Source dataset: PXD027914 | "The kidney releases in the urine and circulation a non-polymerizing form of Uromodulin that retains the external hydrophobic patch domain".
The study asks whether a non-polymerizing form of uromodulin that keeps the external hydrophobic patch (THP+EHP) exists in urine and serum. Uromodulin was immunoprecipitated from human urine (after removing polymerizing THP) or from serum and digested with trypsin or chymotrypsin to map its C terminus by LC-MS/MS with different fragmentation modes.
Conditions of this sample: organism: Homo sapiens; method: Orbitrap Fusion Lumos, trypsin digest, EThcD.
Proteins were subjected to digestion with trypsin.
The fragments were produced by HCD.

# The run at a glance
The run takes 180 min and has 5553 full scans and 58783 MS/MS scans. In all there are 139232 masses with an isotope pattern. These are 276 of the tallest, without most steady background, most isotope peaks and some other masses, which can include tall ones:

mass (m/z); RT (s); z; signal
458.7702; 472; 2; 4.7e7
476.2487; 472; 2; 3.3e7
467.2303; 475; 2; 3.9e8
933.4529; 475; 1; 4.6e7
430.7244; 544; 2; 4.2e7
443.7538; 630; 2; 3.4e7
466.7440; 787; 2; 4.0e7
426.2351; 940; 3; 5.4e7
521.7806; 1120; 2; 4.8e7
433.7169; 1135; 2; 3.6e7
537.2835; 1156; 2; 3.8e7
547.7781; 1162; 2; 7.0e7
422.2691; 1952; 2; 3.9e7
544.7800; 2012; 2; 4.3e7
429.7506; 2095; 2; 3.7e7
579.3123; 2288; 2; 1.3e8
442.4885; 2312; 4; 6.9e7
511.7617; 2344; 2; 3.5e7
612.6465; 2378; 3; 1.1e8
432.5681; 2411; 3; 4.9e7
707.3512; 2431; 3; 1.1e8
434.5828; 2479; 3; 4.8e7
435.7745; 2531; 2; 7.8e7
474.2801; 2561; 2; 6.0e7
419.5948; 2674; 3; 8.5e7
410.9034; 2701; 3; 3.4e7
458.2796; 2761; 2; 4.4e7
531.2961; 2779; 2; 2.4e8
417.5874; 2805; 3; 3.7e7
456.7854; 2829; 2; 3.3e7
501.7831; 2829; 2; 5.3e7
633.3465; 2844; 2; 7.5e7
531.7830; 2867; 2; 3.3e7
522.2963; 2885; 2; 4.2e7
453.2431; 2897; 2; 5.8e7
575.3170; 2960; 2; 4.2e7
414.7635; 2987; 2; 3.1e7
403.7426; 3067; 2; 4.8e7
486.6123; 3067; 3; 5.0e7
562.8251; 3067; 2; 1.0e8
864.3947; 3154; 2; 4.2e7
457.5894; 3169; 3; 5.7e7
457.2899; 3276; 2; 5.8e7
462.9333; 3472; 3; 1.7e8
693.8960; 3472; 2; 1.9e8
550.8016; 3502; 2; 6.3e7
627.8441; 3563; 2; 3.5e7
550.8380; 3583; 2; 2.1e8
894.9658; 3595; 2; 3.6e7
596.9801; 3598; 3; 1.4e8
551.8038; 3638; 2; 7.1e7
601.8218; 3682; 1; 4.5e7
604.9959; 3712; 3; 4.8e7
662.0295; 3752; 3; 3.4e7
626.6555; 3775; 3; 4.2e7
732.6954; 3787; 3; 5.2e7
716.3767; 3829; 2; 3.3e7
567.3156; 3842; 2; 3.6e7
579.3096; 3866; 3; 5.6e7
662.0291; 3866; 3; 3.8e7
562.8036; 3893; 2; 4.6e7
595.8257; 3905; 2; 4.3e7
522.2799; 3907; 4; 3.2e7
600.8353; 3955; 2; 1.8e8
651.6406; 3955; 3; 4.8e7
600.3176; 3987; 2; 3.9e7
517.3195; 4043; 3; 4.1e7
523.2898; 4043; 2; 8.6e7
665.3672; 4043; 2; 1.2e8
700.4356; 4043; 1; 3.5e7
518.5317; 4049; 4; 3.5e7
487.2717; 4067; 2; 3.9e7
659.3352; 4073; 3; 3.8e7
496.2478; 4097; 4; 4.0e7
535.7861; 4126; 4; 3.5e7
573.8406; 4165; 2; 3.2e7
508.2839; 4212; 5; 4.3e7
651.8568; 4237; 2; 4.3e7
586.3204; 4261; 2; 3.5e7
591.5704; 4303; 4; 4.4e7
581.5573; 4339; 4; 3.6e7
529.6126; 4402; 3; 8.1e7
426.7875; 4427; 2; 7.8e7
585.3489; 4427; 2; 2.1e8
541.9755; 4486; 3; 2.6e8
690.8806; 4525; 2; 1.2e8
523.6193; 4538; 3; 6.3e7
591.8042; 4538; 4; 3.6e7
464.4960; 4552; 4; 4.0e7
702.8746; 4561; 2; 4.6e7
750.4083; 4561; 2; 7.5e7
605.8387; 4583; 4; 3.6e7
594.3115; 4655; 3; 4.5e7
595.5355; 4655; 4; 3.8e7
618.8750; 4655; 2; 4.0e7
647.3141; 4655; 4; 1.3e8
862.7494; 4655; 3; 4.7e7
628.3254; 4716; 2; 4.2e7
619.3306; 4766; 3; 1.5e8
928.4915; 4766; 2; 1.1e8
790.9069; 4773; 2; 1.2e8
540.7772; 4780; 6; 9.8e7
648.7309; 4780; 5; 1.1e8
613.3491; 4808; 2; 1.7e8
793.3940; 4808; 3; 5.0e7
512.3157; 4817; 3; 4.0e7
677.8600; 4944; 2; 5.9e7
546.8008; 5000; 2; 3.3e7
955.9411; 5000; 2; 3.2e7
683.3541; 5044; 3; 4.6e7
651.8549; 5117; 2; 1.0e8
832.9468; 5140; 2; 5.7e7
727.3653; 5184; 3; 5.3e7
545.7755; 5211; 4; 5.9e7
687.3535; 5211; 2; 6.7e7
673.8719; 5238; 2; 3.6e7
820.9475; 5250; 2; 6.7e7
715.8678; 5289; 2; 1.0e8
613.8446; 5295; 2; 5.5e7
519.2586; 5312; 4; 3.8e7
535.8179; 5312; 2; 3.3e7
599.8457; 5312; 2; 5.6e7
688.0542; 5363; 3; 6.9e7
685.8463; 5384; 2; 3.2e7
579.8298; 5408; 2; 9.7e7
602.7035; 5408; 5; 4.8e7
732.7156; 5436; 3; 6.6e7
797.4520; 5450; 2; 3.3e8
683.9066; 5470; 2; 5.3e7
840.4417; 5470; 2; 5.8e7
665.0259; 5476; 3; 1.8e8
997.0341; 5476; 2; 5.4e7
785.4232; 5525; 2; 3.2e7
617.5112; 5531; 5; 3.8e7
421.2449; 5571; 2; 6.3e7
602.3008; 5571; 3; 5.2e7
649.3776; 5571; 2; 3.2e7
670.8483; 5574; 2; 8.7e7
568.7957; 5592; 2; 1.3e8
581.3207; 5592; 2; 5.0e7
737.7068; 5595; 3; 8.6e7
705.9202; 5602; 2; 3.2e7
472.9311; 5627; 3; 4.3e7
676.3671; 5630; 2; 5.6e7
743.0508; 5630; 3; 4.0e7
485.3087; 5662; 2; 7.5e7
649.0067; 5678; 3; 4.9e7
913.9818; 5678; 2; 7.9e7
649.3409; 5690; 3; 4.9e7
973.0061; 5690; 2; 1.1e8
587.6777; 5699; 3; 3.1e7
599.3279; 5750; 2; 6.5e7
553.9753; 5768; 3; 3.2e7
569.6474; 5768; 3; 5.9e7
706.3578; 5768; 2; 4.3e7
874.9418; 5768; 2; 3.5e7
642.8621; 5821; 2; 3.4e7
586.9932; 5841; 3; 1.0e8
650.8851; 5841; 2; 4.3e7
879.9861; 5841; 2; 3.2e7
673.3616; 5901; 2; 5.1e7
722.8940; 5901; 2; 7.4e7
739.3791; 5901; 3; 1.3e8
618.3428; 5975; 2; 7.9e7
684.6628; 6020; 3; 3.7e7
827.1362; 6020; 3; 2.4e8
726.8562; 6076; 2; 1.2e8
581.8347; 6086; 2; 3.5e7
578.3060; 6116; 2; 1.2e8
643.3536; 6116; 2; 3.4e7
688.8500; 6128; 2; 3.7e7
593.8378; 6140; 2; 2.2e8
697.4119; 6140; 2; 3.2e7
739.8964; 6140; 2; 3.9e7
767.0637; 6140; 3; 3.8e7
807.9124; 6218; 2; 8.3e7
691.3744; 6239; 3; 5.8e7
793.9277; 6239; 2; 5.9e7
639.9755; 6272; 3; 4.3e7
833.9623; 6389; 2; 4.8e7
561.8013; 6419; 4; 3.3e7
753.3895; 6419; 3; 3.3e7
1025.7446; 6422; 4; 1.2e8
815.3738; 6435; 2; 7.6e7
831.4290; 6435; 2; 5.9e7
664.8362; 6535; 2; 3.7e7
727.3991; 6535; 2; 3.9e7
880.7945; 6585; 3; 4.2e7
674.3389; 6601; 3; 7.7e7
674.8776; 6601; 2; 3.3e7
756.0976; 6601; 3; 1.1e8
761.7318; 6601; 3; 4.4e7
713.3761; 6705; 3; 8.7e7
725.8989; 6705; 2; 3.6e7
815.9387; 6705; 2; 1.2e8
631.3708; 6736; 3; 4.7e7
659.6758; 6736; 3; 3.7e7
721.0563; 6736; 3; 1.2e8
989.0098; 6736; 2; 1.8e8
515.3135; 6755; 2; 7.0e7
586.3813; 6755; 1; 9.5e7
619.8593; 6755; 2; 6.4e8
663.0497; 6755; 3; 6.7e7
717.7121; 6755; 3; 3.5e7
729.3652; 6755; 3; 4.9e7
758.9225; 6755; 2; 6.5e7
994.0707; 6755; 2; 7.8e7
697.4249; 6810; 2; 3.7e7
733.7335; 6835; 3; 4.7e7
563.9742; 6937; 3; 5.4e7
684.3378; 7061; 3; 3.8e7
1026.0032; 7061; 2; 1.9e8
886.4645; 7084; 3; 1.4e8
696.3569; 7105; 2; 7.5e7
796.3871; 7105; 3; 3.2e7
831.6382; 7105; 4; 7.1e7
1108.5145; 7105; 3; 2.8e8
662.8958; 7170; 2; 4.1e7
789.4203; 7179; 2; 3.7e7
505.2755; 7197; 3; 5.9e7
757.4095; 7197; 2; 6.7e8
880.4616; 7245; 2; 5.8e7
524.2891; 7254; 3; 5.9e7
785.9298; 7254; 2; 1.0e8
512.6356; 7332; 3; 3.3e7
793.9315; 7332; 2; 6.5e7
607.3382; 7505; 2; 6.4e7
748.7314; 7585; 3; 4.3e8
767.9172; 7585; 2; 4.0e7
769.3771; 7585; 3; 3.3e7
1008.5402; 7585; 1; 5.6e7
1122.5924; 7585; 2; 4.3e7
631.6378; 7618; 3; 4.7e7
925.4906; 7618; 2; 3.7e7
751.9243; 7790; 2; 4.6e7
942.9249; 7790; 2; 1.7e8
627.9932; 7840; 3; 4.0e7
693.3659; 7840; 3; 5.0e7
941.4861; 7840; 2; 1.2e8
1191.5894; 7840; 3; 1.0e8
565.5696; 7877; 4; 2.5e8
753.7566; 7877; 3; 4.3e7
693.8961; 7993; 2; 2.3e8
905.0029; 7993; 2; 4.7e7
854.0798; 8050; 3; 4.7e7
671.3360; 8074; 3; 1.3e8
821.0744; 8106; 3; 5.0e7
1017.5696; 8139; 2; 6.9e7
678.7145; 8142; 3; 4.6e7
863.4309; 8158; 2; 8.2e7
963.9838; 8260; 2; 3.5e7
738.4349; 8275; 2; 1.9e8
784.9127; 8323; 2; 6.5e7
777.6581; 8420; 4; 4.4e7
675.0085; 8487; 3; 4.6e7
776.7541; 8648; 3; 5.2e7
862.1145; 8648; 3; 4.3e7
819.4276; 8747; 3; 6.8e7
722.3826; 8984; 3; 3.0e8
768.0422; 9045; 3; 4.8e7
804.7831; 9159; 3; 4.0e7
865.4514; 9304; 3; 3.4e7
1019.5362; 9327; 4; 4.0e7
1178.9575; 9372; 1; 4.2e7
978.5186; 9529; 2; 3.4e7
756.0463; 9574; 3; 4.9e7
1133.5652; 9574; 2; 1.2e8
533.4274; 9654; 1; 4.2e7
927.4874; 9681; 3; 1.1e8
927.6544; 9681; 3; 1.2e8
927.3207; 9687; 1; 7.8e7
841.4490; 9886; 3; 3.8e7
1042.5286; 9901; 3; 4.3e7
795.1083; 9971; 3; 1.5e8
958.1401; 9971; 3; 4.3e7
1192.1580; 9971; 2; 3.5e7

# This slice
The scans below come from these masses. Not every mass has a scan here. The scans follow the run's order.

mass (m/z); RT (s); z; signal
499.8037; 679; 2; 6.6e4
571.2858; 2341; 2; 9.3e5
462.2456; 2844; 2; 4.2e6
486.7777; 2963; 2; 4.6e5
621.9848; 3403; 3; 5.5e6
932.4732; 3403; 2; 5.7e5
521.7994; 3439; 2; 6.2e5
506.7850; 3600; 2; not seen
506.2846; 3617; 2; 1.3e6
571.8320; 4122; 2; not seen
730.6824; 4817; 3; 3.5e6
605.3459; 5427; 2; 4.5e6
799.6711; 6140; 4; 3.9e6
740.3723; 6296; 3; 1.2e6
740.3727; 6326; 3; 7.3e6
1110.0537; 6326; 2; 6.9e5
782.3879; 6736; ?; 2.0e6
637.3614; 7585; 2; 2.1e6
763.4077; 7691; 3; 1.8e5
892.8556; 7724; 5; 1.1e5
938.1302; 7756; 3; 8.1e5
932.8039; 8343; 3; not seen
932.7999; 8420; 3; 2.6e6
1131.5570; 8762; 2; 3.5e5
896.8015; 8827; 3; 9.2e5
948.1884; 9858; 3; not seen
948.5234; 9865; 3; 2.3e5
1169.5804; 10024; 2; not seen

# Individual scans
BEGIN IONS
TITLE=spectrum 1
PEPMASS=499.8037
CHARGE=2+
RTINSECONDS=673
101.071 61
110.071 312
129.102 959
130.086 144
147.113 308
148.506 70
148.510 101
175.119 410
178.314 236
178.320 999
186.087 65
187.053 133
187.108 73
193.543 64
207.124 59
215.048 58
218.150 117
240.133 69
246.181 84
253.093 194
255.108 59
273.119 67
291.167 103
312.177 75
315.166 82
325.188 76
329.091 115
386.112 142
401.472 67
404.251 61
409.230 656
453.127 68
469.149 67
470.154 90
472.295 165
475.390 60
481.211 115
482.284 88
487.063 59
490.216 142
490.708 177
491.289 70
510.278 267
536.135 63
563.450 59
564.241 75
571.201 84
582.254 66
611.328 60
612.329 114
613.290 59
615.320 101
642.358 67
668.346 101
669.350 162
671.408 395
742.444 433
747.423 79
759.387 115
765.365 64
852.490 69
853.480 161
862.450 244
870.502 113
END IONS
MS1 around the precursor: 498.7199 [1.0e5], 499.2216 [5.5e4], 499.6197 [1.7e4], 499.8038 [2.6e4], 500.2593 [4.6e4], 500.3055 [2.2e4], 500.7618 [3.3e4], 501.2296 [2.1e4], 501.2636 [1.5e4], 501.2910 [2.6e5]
Call: KQAPGLLGSK - 99%
What each peak is:
101.07 imm. Q
129.10 y1-H2O
130.09 y1-NH3
147.11 y1
240.13 b2-NH3
291.17 y3
404.25 y4
491.29 p-NH3²⁺
671.41 y7
742.44 y8
852.49 b9
853.48 y9-NH3
870.50 y9

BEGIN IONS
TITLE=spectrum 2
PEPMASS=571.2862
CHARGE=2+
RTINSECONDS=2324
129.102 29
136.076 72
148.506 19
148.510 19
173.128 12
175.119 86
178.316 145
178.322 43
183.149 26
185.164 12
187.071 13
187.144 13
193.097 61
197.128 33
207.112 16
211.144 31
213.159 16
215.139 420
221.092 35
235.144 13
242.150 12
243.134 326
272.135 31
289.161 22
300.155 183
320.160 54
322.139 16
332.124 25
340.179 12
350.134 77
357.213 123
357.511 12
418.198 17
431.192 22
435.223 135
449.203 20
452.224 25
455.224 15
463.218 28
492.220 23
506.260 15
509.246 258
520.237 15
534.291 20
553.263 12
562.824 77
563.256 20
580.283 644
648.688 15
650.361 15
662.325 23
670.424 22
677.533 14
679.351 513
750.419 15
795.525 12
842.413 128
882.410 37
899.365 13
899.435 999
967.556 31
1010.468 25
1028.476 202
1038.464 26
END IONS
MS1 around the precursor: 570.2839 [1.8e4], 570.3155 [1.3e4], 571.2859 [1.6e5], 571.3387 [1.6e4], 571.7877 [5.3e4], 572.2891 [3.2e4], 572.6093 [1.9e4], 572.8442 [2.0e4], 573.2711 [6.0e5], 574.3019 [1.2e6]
Call: IEGYVAGYNR - 90%; LEGYVAGYNR - 10%
The I/L forms fit the peaks equally well.
What each peak is for the first candidate:
136.08 imm. Y
175.12 y1
187.07 internal EG
193.10 internal GY-CO
215.14 a2
221.09 internal GY
243.13 b2
272.14 y2-NH3
289.16 y2
300.16 b3
320.16 internal GYV
332.12 internal EGY-H2O
340.18 y6²⁺
350.13 internal EGY
435.22 a4
449.20 internal EGYV
452.22 y3
463.22 b4
492.22 y4-NH3
509.25 y4
563.26 y5-NH3
580.28 y5
662.33 y6-NH3
679.35 y6
842.41 y7
882.41 y8-NH3
899.44 y8
1010.47 y9-H2O
1028.48 y9

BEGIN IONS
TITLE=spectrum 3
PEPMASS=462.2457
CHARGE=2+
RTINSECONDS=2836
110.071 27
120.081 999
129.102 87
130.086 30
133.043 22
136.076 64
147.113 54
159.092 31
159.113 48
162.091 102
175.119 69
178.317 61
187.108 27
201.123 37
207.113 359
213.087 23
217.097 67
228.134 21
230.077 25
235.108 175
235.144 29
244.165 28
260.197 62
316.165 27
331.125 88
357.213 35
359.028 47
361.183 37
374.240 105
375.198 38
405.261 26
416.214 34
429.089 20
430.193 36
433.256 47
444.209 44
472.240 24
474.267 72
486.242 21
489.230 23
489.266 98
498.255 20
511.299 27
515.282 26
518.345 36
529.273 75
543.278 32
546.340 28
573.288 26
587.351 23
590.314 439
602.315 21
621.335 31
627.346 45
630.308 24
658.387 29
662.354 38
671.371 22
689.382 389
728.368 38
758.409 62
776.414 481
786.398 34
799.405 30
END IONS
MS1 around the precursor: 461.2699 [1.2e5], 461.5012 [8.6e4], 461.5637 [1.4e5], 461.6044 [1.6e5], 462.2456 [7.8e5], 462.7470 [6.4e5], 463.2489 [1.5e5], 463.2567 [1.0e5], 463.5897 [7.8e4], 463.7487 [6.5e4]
Call: FSVTDNLK - 99%
What each peak is:
120.08 imm. F
129.10 y1-H2O
130.09 y1-NH3
147.11 y1
159.11 internal SV-CO
187.11 internal SV
201.12 internal VT
207.11 a2
217.10 b2-H2O
228.13 internal NL
230.08 internal DN
235.11 b2
260.20 y2
316.17 b3-H2O
331.13 internal TDN
357.21 y3-NH3
374.24 y3
430.19 internal VTDN
444.21 internal TDNL
472.24 y4-NH3
489.27 y4
573.29 y5-NH3
590.31 y5
671.37 y6-H2O
689.38 y6
758.41 y7-H2O
776.41 y7
Probably mixed in: KDSTGIC[+57.0215]FIGER (3+), giving y1 175.12, y3 361.18, y4 474.27, b5 489.23, b6 602.32, y5 621.34

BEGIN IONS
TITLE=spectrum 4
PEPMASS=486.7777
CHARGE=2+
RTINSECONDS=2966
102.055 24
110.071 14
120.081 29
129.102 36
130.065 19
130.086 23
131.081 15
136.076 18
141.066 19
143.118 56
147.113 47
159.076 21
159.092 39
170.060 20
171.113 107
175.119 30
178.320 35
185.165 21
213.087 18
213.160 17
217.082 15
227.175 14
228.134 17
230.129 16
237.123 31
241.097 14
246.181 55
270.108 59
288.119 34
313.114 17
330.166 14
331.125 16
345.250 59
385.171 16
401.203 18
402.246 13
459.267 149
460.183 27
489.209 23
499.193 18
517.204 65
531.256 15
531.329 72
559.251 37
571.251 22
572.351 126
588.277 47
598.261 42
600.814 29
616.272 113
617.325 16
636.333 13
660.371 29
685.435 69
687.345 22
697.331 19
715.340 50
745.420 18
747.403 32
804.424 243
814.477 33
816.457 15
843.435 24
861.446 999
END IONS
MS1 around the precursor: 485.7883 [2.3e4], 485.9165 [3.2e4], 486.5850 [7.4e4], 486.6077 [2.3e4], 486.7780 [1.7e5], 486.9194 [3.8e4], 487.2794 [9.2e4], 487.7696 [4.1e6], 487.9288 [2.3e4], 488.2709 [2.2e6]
Call: ASELLGLNR - 99%
What each peak is:
102.06 imm. E
131.08 a2
141.07 b2-H2O
159.08 b2
175.12 y1
270.11 b3-H2O
288.12 b3
401.20 b4
402.25 y3
459.27 y4
572.35 y5
685.44 y6
814.48 y7
Probably mixed in: IGGSEWVVK (2+), giving y1 147.11, b2 171.11, b3 228.13, y2 246.18, y3 345.25, y4 531.33, y5 660.37, y6 747.40, y7 804.42, y8 861.45

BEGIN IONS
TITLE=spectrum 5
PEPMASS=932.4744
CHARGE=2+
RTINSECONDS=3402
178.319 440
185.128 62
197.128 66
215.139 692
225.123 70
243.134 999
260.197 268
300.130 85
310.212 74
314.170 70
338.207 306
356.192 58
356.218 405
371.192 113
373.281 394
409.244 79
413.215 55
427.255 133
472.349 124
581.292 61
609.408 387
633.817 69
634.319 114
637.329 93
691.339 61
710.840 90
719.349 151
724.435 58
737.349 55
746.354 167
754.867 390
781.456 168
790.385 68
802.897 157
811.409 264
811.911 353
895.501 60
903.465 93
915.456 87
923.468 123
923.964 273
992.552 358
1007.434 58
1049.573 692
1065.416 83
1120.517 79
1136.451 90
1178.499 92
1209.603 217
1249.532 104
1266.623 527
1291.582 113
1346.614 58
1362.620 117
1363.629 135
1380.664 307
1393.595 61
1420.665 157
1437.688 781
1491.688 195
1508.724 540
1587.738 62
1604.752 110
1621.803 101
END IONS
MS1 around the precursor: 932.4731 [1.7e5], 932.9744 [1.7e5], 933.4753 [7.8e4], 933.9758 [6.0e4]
Call: EIIAGNGC[+57.0215]GPNGDHVLLK - 99%
What each peak is:
185.13 internal IA
215.14 a2
225.12 b2-H2O
243.13 b2
260.20 y2
300.13 internal AGNG
338.21 b3-H2O
356.19 internal IAGN
356.22 b3
373.28 y3
409.24 b4-H2O
427.26 b4
472.35 y4
581.29 b6-NH3
609.41 y5
633.82 y12²⁺
637.33 b7-H2O
710.84 y14-NH3²⁺
719.35 y14²⁺
724.44 y6
746.35 y15-NH3²⁺
754.87 y15²⁺
781.46 y7
802.90 y16-NH3²⁺
811.41 y16²⁺
811.91 y16²⁺ iso1
895.50 y8
923.47 p-H2O²⁺
923.96 p-NH3²⁺
992.55 y9
1049.57 y10
1209.60 y11
1266.62 y12
1363.63 y13-NH3
1380.66 y13
1420.67 y14-NH3
1437.69 y14
1508.72 y15
1604.75 b16
1621.80 y16

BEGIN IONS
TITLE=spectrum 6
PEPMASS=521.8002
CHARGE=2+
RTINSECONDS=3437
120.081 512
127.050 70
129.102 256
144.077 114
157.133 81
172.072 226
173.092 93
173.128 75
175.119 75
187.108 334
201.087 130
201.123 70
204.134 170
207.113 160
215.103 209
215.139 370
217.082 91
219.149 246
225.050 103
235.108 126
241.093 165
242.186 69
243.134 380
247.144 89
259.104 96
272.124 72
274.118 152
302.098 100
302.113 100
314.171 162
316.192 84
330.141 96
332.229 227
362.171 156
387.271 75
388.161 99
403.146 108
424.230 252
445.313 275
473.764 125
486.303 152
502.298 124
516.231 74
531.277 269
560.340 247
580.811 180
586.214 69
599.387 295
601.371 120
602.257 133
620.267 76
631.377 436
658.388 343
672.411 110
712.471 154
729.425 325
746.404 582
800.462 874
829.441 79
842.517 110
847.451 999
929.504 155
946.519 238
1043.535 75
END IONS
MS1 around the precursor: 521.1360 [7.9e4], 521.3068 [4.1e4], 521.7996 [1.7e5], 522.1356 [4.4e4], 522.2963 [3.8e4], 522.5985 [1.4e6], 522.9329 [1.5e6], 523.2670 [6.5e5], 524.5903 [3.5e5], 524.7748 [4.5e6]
Call: LEAAGVDIVR - 99%
What each peak is:
175.12 y1
215.14 a2
243.13 b2
272.12 internal EAA
314.17 b3
387.27 y3
502.30 y4
601.37 y5
658.39 y6
729.43 y7
800.46 y8
929.50 y9
Probably mixed in: NGSFVDVTDADLKGK (3+), giving b2 172.07, y2 204.13, b3 259.10, y3 332.23, y4 445.31, y5 560.34, b6 620.27, y6 631.38, y7 746.40, y8 847.45, y9 946.52

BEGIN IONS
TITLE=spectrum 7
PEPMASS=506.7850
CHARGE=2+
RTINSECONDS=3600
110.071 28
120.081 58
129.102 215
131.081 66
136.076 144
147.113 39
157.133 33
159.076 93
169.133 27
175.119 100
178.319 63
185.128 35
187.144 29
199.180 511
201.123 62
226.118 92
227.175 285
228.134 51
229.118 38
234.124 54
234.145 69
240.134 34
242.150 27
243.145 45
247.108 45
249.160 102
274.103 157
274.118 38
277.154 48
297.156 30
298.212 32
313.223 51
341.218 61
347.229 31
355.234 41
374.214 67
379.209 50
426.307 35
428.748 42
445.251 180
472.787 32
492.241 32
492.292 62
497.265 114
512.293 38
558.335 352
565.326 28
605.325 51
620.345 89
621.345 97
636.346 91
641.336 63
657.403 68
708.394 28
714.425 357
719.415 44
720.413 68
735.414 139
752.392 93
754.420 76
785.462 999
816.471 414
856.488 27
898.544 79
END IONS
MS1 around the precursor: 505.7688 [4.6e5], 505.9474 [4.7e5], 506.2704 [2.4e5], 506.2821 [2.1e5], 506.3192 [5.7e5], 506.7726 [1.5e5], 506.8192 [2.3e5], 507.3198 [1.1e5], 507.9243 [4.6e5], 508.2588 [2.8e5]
Call: YLVGLYQR picked at isotope +1 - 20%; KELEIHSR picked at isotope +1 - 15%
The fragments do not clearly separate these candidates.
What each peak is for the first candidate:
136.08 imm. Y
175.12 y1
249.16 a2
277.15 b2
636.35 y5
735.41 y6

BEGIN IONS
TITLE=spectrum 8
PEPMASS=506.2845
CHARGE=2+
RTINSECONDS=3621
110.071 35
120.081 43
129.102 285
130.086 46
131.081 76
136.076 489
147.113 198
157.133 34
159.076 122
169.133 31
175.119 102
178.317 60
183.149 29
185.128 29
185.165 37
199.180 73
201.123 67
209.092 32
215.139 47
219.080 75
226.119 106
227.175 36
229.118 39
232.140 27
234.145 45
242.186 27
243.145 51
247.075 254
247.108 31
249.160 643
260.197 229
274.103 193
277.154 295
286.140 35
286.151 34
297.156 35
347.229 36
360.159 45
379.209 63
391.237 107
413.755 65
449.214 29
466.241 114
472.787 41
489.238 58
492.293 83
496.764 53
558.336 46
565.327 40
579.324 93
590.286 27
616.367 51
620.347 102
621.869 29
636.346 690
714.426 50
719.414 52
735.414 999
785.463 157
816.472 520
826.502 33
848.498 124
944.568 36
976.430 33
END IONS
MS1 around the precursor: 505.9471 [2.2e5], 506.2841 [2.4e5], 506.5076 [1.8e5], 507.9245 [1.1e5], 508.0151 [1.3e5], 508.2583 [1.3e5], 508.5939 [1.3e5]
Call: YLVGLYQR - 99%
What each peak is:
136.08 imm. Y
175.12 y1
249.16 a2
277.15 b2
286.15 y2-NH3
449.21 y3-NH3
466.24 y3
579.32 y4
636.35 y5
735.41 y6
848.50 y7

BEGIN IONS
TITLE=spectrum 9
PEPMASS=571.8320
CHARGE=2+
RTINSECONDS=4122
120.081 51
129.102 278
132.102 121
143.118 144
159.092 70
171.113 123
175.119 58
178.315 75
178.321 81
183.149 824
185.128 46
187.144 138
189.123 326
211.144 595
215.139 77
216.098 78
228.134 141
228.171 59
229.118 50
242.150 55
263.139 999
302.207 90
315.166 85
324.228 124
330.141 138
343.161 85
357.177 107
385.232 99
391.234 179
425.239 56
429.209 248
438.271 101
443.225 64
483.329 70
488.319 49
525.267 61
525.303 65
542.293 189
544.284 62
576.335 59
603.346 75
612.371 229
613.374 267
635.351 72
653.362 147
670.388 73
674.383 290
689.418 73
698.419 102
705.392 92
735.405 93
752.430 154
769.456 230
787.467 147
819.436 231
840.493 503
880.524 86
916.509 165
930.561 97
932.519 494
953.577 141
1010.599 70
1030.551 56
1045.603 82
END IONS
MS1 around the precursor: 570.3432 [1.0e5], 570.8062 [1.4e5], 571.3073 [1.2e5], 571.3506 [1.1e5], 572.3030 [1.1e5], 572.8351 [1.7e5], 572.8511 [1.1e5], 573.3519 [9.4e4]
Call: PIINSQVKPF - 99%
What each peak is:
120.08 imm. F
183.15 a2
211.14 b2
216.10 internal SQ
228.13 internal IN
228.17 internal VK
263.14 y2
315.17 internal INS
324.23 b3
330.14 internal NSQ
391.23 y3
429.21 internal NSQV
438.27 b4
443.23 internal INSQ
525.30 b5
635.35 b6-H2O
653.36 b6
705.39 y6
735.41 b7-NH3
752.43 b7
819.44 y7
880.52 b8
932.52 y8
1045.60 y9

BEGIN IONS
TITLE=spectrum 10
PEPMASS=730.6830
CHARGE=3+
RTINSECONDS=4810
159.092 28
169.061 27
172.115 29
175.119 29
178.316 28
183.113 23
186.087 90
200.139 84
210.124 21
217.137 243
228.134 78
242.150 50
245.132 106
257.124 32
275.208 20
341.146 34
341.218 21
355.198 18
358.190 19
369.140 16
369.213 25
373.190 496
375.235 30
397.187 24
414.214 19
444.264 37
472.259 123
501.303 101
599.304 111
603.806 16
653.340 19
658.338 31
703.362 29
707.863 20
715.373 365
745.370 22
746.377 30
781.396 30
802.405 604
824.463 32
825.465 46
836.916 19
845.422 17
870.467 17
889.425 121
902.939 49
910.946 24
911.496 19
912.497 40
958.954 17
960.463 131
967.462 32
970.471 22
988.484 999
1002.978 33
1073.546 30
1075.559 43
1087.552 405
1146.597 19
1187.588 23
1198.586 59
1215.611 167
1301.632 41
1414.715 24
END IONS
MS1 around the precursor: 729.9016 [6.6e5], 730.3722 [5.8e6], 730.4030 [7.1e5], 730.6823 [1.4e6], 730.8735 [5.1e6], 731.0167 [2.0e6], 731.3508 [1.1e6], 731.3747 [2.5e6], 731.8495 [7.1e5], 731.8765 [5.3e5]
Call: ANAEDQFLNNLAGESDPEKK - 99%
What each peak is:
169.06 b2-NH3
186.09 b2
242.15 y4-H2O²⁺
257.12 b3
275.21 y2
369.14 b4-NH3
501.30 y4
599.30 y5-NH3
703.36 y6
707.86 y13²⁺
781.40 y14²⁺
836.92 y15-NH3²⁺
845.42 y15²⁺
889.43 y8
902.94 y16²⁺
958.95 y17-NH3²⁺
960.46 y9
967.46 y17²⁺
1002.98 y18²⁺
1073.55 y10
1187.59 y11
1414.72 y13
Probably mixed in: MIQVWSPNETVR (2+), giving y1 175.12, b2 245.13, b3 373.19, y3 375.24, b4 472.26, b5 658.34, y6 715.37, b6 745.37, y7 802.41, y8 988.48, y9 1087.55, y10 1215.61

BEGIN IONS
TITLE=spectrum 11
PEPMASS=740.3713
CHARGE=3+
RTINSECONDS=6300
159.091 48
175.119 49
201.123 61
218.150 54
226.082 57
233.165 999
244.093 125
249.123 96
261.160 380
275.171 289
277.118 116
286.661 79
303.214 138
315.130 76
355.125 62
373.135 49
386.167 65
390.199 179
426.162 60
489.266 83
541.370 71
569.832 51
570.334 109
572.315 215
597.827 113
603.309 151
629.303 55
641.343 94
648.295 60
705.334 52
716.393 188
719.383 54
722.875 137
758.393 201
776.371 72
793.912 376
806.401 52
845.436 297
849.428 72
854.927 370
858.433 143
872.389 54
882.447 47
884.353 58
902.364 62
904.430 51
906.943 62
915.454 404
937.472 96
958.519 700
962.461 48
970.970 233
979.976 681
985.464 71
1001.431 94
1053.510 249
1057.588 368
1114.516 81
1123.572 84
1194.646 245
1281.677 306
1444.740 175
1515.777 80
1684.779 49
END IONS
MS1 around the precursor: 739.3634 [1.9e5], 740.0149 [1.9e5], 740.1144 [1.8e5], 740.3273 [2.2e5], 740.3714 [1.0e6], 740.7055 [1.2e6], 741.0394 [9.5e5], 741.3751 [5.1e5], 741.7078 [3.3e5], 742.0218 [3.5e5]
Call: LFENEAAYSHVIELNVDGAK - 99%
What each peak is:
201.12 y2-NH3
218.15 y2
226.08 internal EN-H2O
233.17 a2
244.09 internal EN
249.12 internal FE-CO
261.16 b2
275.17 y3
277.12 internal FE
315.13 internal NEA
355.13 internal ENE-H2O
373.14 internal ENE
386.17 internal NEAA
390.20 b3
489.27 y5
597.83 y11²⁺
603.31 y6
641.34 y12²⁺
716.39 y7
722.88 y13²⁺
758.39 y14²⁺
793.91 y15²⁺
845.44 y8
849.43 y16-H2O²⁺
858.43 y16²⁺
906.94 b16-NH3²⁺
915.45 b16²⁺
958.52 y9
970.97 y18-H2O²⁺
979.98 y18²⁺
1053.51 y19²⁺
1057.59 y10
1194.65 y11
1281.68 y12
1444.74 y13
1515.78 y14

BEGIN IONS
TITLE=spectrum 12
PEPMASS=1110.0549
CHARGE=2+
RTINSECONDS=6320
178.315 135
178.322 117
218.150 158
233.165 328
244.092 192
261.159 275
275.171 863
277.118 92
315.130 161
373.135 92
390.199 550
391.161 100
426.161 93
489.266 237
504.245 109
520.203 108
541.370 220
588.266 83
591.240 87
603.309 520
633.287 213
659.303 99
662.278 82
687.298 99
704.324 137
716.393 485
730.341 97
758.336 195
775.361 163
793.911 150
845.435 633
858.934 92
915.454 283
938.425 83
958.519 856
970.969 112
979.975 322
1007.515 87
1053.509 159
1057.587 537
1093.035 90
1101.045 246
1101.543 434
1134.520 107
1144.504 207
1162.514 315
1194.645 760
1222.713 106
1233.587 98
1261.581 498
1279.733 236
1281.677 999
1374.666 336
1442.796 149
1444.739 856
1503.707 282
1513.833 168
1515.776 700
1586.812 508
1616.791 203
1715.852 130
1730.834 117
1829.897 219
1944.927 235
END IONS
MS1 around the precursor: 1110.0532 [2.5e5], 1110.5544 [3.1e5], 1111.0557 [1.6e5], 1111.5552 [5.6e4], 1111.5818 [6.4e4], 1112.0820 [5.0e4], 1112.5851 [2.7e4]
The same neutral mass as scan 11, at another charge and at about the same time. Recurring here: scan 11's y10, y11, y12, y13, y14, y15²⁺, y18²⁺ and y19²⁺.
Call: LFENEAAYSHVIELNVDGAK - 99%
What each peak is:
218.15 y2
233.17 a2
244.09 internal EN
261.16 b2
275.17 y3
277.12 internal FE
315.13 internal NEA
373.14 internal ENE
390.20 b3
391.16 internal FEN
489.27 y5
504.25 b4
520.20 internal FENE
603.31 y6
633.29 b5
687.30 b6-NH3
704.32 b6
716.39 y7
758.34 b7-NH3
775.36 b7
793.91 y15²⁺
845.44 y8
915.45 b16²⁺
938.43 b8
958.52 y9
970.97 y18-H2O²⁺
979.98 y18²⁺
1053.51 y19²⁺
1057.59 y10
1101.05 p-H2O²⁺
1101.54 p-NH3²⁺
1134.52 a10
1144.50 b10-H2O
1162.51 b10
1194.65 y11
1233.59 a11
1261.58 b11
1281.68 y12
1374.67 b12
1444.74 y13
1503.71 b13
1515.78 y14
1586.81 y15
1616.79 b14
1715.85 y16
1730.83 b15
1829.90 b16
1944.93 b17

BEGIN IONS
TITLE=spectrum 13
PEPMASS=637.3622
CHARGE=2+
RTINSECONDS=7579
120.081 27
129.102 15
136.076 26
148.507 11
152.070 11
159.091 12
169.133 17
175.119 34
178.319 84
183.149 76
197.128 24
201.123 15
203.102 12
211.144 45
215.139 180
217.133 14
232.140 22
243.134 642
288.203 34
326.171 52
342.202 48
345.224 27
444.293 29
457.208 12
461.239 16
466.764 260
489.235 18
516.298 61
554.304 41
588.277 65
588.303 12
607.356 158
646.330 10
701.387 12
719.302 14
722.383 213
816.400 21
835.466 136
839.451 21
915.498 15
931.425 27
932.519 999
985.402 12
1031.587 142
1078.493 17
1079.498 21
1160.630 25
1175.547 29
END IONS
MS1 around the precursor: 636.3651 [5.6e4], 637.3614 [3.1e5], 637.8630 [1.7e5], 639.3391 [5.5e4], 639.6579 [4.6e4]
Call: LEVPLDYVLGR - 99%
What each peak is:
136.08 imm. Y
169.13 internal VP-CO
175.12 y1
183.15 internal PL-CO
197.13 internal VP
211.14 internal PL
215.14 a2
232.14 y2
243.13 b2
326.17 internal EVP
342.20 b3
345.22 y3
444.29 y4
466.76 y8²⁺
489.24 internal PLDY
516.30 y9²⁺
588.30 internal PLDYV
607.36 y5
701.39 internal PLDYVL
722.38 y6
835.47 y7
915.50 y8-NH3
932.52 y8
1031.59 y9
1160.63 y10

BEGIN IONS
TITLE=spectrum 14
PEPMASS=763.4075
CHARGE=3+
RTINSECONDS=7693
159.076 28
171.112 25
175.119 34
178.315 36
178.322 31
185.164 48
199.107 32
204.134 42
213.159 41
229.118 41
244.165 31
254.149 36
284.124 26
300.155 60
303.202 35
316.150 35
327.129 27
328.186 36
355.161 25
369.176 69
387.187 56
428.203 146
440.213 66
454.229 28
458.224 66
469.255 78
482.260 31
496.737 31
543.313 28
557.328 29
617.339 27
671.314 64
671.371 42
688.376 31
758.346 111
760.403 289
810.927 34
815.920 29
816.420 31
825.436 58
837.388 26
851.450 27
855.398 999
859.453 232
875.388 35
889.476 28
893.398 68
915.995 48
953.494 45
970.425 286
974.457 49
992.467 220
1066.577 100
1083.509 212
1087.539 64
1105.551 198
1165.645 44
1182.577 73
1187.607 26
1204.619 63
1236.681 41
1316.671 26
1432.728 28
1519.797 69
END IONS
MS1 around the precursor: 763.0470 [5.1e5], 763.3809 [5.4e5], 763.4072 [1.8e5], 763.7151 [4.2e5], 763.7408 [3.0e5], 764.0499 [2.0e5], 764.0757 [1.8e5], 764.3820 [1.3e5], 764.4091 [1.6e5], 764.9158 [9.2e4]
Call: ASLDALPTPDAAVLQHAAGWVGK - 99%
What each peak is:
159.08 b2
204.13 y2
244.17 a3
254.15 b3-H2O
284.12 internal PDA
300.16 internal LDA
303.20 y3
316.15 internal SLD
355.16 internal PDAA
369.18 b4-H2O
387.19 b4
440.21 b5-H2O
454.23 internal PDAAV
458.22 b5
617.34 y6
688.38 y7
760.40 y15²⁺
810.93 y16²⁺
825.44 y8
859.45 y17²⁺
916.00 y18²⁺
953.49 y9
1066.58 y10
1105.55 b12-H2O
1165.65 y11
1204.62 b13-H2O
1236.68 y12
1519.80 y15
Probably mixed in: ESFANKTDVLVLDPSSDFFR (3+), giving y1 175.12, y3 469.26, y5 671.31, y6 758.35, y7 855.40, b8 893.40, y8 970.43, b9 992.47, y9 1083.51, y10 1182.58, b13 1432.73

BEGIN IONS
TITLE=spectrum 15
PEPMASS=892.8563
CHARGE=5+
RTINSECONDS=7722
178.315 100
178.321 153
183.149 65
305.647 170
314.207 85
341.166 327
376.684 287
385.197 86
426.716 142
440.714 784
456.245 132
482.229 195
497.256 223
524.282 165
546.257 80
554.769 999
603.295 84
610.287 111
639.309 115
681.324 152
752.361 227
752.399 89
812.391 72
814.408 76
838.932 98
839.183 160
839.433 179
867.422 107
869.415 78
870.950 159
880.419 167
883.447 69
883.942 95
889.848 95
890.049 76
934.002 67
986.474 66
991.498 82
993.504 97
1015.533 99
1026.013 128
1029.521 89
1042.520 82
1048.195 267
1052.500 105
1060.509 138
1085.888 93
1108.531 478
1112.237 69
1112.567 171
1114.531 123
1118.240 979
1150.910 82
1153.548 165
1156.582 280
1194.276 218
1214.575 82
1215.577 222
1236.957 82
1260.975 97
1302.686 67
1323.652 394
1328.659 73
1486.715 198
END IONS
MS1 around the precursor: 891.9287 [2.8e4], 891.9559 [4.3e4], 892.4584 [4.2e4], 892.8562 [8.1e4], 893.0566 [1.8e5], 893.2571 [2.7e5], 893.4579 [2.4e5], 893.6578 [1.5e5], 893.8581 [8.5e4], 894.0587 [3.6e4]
Call: MRGHQAAQLDPLGLWQRPAPADLSINHYGLTNADLDTTFR - 80%; MRGHQAAQLDPLGLWKRPAPADLSINHYGLTNADLDTTFR - 20%
The fragments do not clearly separate these candidates.
What each peak is for the first candidate:
305.65 b5²⁺
314.21 internal LSI
341.17 b6²⁺
376.68 b7²⁺
440.71 b8²⁺
482.23 b4
497.26 b9²⁺
524.28 y4
546.26 b10-NH3²⁺
554.77 b10²⁺
603.30 b11²⁺
610.29 b5
639.31 y5
681.32 b6
752.36 b7
752.40 y6
812.39 y14²⁺
867.42 y7
869.42 y15²⁺
880.42 b8
991.50 y26³⁺
993.50 b9
1026.01 y18²⁺
1048.20 y28³⁺
1052.50 y9
1085.89 y29³⁺
1108.53 b10
1118.24 y30³⁺
1153.55 y10
1156.58 y31³⁺
1194.28 y32³⁺
1236.96 b34³⁺
1323.65 y12
1486.72 y13

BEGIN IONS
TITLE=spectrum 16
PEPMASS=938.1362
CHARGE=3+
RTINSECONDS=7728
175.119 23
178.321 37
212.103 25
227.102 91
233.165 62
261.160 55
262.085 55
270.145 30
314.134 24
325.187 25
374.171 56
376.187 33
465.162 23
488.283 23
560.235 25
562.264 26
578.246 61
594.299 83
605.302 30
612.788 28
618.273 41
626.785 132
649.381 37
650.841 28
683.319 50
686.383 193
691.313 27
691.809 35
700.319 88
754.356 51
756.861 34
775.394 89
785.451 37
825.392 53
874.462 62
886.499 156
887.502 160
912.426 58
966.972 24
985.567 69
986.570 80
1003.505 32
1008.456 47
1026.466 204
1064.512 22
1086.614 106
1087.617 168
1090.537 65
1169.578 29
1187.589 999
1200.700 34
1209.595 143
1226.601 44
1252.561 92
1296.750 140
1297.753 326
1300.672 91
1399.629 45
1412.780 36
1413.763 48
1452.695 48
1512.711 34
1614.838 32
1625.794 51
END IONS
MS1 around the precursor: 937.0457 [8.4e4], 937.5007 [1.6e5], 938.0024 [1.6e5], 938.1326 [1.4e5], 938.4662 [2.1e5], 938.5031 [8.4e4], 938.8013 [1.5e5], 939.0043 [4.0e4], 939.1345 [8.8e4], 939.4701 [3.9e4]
Call: DIAM[+15.9949]HVAASNPEFLLPSEVSAEAIER - 99%
What each peak is:
175.12 y1
212.10 internal NP
227.10 internal PE
233.17 internal FL-CO
261.16 internal FL
314.13 internal PSE
374.17 internal PEF
488.28 y4
562.26 b11²⁺
594.30 y11²⁺
618.27 b12-NH3²⁺
626.79 b12²⁺
650.84 y12²⁺
683.32 b6
691.31 b13-H2O²⁺
691.81 b13-NH3²⁺
700.32 b13²⁺
754.36 b7
756.86 b14²⁺
775.39 y7
825.39 b8
874.46 y8
912.43 b9
1003.51 y9
1008.46 b10-H2O
1026.47 b10
1090.54 y10
1169.58 y11-H2O
1187.59 y11
1252.56 b12
1300.67 y12
1399.63 b13
1413.76 y13
1512.71 b14
1625.79 b15

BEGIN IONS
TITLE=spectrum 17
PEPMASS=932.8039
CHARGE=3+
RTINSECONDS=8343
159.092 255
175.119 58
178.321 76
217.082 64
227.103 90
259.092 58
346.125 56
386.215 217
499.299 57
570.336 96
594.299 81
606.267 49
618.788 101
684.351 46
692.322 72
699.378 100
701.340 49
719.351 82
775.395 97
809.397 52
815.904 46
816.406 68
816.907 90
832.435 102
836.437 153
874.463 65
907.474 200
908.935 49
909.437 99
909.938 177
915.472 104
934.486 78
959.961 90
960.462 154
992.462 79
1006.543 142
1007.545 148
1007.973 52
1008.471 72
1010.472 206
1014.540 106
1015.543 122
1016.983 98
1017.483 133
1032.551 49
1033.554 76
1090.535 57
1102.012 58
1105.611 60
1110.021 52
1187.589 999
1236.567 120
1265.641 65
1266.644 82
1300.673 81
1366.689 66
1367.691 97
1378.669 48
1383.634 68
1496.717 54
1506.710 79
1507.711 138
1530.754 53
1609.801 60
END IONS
Compared with scan 16, this peptide measures about 16.00 Da lighter. The peaks in common include scan 16's y1, y7, y8, y10, y11, y11²⁺ and y12. Moved by the same mass, divided by the ion's charge: that scan's b8 to 809.40, b10 to 1010.47, b12 to 1236.57, b12²⁺ to 618.79, b13 to 1383.63.
Call: DIAMHVAASNPEFLLPSEVSAEAIER - 90%
What each peak is:
175.12 y1
594.30 y11²⁺
618.79 b12²⁺
692.32 b13²⁺
775.40 y7
809.40 b8
836.44 y15-H2O²⁺
874.46 y8
992.46 b10-H2O
1010.47 b10
1090.54 y10
1187.59 y11
1236.57 b12
1300.67 y12
1383.63 b13
1496.72 b14
1609.80 b15

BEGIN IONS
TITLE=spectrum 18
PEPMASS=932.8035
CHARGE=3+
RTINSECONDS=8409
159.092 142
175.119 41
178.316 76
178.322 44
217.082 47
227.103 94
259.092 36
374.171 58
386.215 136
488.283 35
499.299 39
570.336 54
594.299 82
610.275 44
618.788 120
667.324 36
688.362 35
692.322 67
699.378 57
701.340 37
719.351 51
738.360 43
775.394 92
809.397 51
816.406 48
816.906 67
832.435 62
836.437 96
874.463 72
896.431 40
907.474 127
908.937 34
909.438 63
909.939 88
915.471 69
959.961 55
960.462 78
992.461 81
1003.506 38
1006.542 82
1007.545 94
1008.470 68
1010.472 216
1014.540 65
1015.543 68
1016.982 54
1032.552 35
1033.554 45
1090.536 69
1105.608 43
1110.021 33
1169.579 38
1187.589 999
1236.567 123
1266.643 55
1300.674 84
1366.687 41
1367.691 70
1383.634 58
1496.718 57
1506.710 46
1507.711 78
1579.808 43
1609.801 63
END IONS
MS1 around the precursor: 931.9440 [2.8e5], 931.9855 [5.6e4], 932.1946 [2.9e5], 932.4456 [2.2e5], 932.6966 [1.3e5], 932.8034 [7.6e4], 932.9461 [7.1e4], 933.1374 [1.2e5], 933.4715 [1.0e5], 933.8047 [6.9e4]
The same precursor as scan 17. Recurring here: that scan's b15, y1, y7, y8, y10, y11, y11²⁺ and y12.
Call: DIAMHVAASNPEFLLPSEVSAEAIER - 99%
What each peak is:
175.12 y1
217.08 internal SE
227.10 internal PE
374.17 internal PEF
488.28 y4
594.30 y11²⁺
610.28 b12-NH3²⁺
618.79 b12²⁺
667.32 b6
688.36 y6
692.32 b13²⁺
738.36 b7
775.39 y7
809.40 b8
836.44 y15-H2O²⁺
874.46 y8
896.43 b9
992.46 b10-H2O
1003.51 y9
1010.47 b10
1090.54 y10
1169.58 y11-H2O
1187.59 y11
1236.57 b12
1300.67 y12
1383.63 b13
1496.72 b14
1609.80 b15

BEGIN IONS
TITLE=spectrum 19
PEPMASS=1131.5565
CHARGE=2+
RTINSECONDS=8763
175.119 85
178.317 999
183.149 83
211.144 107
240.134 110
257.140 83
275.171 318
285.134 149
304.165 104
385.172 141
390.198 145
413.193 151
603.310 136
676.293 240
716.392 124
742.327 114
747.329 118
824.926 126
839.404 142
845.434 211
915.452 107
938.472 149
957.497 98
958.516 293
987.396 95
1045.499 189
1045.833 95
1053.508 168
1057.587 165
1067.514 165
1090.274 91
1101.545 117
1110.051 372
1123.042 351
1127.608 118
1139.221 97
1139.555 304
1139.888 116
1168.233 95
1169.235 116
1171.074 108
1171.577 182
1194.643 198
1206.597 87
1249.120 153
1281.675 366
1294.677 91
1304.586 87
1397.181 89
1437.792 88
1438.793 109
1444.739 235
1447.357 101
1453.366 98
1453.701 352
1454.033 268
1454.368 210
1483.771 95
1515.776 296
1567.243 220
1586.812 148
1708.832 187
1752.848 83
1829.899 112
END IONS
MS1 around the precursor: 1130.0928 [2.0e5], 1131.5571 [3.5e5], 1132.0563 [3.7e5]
Compared with scan 12, this peptide measures about 43.00 Da heavier. Shared peaks include scan 12's y9, y10, y11, y12, y13, y14, y15 and y19²⁺. Moved by the same mass: that scan's b2 to 304.17, b5 to 676.29, b6 to 747.33, b11 to 1304.59.
Call: [+43.0058]-LFENEAAYSHVIELNVDGAK - 85%
What each peak is:
275.17 y3
304.17 b2
390.20 y4
603.31 y6
676.29 b5
716.39 y7
747.33 b6
845.43 y8
915.45 y17²⁺
958.52 y9
1053.51 y19²⁺
1057.59 y10
1123.04 p-NH3²⁺
1194.64 y11
1281.68 y12
1304.59 b11
1444.74 y13
1515.78 y14
1586.81 y15
1829.90 y17

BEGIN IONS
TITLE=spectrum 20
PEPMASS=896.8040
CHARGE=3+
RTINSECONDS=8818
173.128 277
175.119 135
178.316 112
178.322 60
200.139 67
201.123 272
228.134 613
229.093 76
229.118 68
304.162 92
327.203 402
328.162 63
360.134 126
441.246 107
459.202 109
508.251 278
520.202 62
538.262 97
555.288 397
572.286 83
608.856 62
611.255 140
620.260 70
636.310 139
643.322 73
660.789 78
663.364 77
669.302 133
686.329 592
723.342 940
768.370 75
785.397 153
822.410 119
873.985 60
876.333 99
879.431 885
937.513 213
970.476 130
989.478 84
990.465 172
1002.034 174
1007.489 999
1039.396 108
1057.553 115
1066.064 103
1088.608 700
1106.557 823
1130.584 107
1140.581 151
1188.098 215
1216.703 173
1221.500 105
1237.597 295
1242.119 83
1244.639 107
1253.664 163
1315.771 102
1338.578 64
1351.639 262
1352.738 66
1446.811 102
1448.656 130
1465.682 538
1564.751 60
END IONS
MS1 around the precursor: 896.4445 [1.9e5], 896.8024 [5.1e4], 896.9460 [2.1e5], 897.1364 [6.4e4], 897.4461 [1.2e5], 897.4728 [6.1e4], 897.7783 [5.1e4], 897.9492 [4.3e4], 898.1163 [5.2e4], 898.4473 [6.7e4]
Call: SLLDEQEGADALMVKPAGAYLDIIR - 90%
What each peak is:
173.13 a2
175.12 y1
201.12 b2
608.86 y11²⁺
669.30 b6-NH3
686.33 b6
937.51 y18²⁺
1002.03 y19²⁺
1057.55 y20-NH3²⁺
1066.06 y20²⁺
1088.61 y10
1130.58 y21²⁺
1188.10 y22²⁺
1216.70 y11
1244.64 y23²⁺
1315.77 y12
1446.81 y13

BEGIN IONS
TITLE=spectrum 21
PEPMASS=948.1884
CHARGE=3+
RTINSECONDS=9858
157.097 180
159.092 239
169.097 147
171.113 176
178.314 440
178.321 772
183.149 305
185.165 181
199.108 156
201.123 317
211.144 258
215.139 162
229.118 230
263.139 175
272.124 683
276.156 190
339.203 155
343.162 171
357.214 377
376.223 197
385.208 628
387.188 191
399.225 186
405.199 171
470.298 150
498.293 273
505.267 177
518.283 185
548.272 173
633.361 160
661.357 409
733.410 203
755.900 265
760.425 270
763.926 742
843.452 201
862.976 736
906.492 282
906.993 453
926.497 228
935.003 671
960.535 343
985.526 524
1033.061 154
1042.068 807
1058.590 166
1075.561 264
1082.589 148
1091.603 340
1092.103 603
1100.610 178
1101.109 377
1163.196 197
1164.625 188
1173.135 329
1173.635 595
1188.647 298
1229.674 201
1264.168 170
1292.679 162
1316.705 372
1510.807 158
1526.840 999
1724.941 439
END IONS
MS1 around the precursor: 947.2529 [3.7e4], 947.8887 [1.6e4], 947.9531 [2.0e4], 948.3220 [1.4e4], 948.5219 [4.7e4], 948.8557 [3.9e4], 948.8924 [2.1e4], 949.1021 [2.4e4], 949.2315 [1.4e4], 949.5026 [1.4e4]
Call: GVDILYVLTGSPTPIQLDNLSKIEEK - 99%
What each peak is:
157.10 b2
171.11 internal PT-CO
183.15 internal PI-CO
199.11 internal PT
201.12 internal LS
211.14 internal PI
215.14 internal LT
229.12 internal DI
263.14 internal YV
272.12 b3
276.16 y2
339.20 internal PIQ
343.16 internal LDN
357.21 a4
376.22 internal LYV
385.21 b4
387.19 y3-H2O
405.20 y3
470.30 a5
498.29 b5
505.27 internal DILY
518.28 y4
633.36 a6
661.36 b6
733.41 y6
760.43 b7
763.93 y13²⁺
862.98 y15²⁺
906.49 y16²⁺
906.99 y16²⁺ iso1
926.50 y17-NH3²⁺
935.00 y17²⁺
960.54 y8
985.53 y18²⁺
1033.06 y19-H2O²⁺
1042.07 y19²⁺
1075.56 y9
1082.59 y20-H2O²⁺
1091.60 y20²⁺
1092.10 y20²⁺ iso1
1164.63 y21-NH3²⁺
1173.14 y21²⁺
1173.64 y21²⁺ iso1
1188.65 y10
1229.67 y22²⁺
1316.71 b13
1526.84 b15
1724.94 y15

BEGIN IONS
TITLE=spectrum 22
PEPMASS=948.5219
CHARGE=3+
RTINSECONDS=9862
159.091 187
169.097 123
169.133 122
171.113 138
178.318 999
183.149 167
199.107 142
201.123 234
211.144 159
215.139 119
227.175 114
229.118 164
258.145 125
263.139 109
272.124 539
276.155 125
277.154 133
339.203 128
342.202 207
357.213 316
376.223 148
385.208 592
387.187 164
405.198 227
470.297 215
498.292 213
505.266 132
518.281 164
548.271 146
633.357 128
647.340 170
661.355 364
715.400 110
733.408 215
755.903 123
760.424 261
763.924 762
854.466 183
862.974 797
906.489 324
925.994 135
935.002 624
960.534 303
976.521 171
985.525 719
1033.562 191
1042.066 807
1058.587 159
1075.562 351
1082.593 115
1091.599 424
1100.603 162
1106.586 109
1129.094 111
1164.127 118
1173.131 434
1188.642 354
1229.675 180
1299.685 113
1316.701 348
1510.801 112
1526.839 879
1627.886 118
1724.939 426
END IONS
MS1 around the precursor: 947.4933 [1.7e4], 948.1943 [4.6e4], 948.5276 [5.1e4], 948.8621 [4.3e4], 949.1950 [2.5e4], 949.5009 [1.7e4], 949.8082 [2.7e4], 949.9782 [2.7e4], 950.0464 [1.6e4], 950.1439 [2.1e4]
Call: GVDILYVLTGSPTPIQLDNLSKIEEK picked at isotope +1 - 99%
What each peak is:
171.11 internal PT-CO
183.15 internal PI-CO
199.11 internal PT
201.12 internal LS
211.14 internal PI
215.14 internal LT
227.18 internal IL
229.12 internal DI
258.15 y2-H2O
263.14 internal YV
272.12 b3
276.16 y2
277.15 internal LY
339.20 internal PIQ
342.20 internal DIL
357.21 a4
376.22 internal LYV
385.21 b4
387.19 y3-H2O
405.20 y3
470.30 a5
498.29 b5
505.27 internal DILY
518.28 y4
633.36 a6
661.36 b6
715.40 y12²⁺
733.41 y6
760.42 b7
763.92 y13²⁺
854.47 y15-NH3²⁺
862.97 y15²⁺
906.49 y16²⁺
925.99 y17-H2O²⁺
935.00 y17²⁺
960.53 y8
976.52 y18-H2O²⁺
985.53 y18²⁺
1033.56 y19-NH3²⁺
1042.07 y19²⁺
1075.56 y9
1082.59 y20-H2O²⁺
1091.60 y20²⁺
1100.60 b11-H2O
1164.13 y21-H2O²⁺
1173.13 y21²⁺
1188.64 y10
1229.68 y22²⁺
1299.69 y11-NH3
1316.70 b13
1526.84 b15
1627.89 y14
1724.94 y15

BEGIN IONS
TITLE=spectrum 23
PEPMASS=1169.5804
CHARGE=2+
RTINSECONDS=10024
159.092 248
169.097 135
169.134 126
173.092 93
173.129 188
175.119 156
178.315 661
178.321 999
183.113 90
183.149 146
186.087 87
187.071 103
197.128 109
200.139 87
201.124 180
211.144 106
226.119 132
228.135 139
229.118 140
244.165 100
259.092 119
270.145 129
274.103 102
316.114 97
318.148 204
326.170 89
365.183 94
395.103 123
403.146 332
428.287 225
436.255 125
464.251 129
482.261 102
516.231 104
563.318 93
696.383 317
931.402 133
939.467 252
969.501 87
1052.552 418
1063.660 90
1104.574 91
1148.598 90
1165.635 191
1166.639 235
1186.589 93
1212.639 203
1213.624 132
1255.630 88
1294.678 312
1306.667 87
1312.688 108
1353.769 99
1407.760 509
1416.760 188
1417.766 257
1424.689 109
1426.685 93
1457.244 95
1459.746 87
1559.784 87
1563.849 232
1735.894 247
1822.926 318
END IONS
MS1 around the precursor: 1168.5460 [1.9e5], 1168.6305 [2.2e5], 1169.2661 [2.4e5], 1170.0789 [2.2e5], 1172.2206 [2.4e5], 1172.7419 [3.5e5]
Call: SGEEISGDGVLEILQDGFGFLR - 99%
What each peak is:
175.12 y1
274.10 b3
316.11 internal GEE
403.15 b4
516.23 b5
696.38 y6
931.40 b10
939.47 y8
1052.55 y9
1165.64 y10
1166.64 y10 iso1
1294.68 y11
1407.76 y12
1563.85 y14
1735.89 y16
1822.93 y17

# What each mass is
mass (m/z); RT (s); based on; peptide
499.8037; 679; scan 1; KQAPGLLGSK
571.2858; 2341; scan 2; IEGYVAGYNR
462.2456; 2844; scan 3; FSVTDNLK
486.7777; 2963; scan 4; ASELLGLNR
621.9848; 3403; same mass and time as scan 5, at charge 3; EIIAGNGC[+57.0215]GPNGDHVLLK
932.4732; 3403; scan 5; EIIAGNGC[+57.0215]GPNGDHVLLK
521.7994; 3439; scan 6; LEAAGVDIVR
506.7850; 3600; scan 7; YLVGLYQR picked at isotope +1 (only a guess)
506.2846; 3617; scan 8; YLVGLYQR
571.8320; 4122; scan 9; PIINSQVKPF
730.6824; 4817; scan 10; ANAEDQFLNNLAGESDPEKK
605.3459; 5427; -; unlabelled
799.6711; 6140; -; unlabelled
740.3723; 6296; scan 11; LFENEAAYSHVIELNVDGAK
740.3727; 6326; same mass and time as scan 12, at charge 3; LFENEAAYSHVIELNVDGAK
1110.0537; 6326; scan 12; LFENEAAYSHVIELNVDGAK
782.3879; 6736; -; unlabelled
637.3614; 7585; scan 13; LEVPLDYVLGR
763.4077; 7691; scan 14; ASLDALPTPDAAVLQHAAGWVGK
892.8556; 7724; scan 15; MRGHQAAQLDPLGLWQRPAPADLSINHYGLTNADLDTTFR (uncertain)
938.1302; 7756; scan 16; DIAM[+15.9949]HVAASNPEFLLPSEVSAEAIER
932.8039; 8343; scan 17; DIAMHVAASNPEFLLPSEVSAEAIER
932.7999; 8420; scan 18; DIAMHVAASNPEFLLPSEVSAEAIER
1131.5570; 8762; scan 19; [+43.0058]-LFENEAAYSHVIELNVDGAK
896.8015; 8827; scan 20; SLLDEQEGADALMVKPAGAYLDIIR
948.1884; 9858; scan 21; GVDILYVLTGSPTPIQLDNLSKIEEK
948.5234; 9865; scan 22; GVDILYVLTGSPTPIQLDNLSKIEEK picked at isotope +1
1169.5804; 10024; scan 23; SGEEISGDGVLEILQDGFGFLR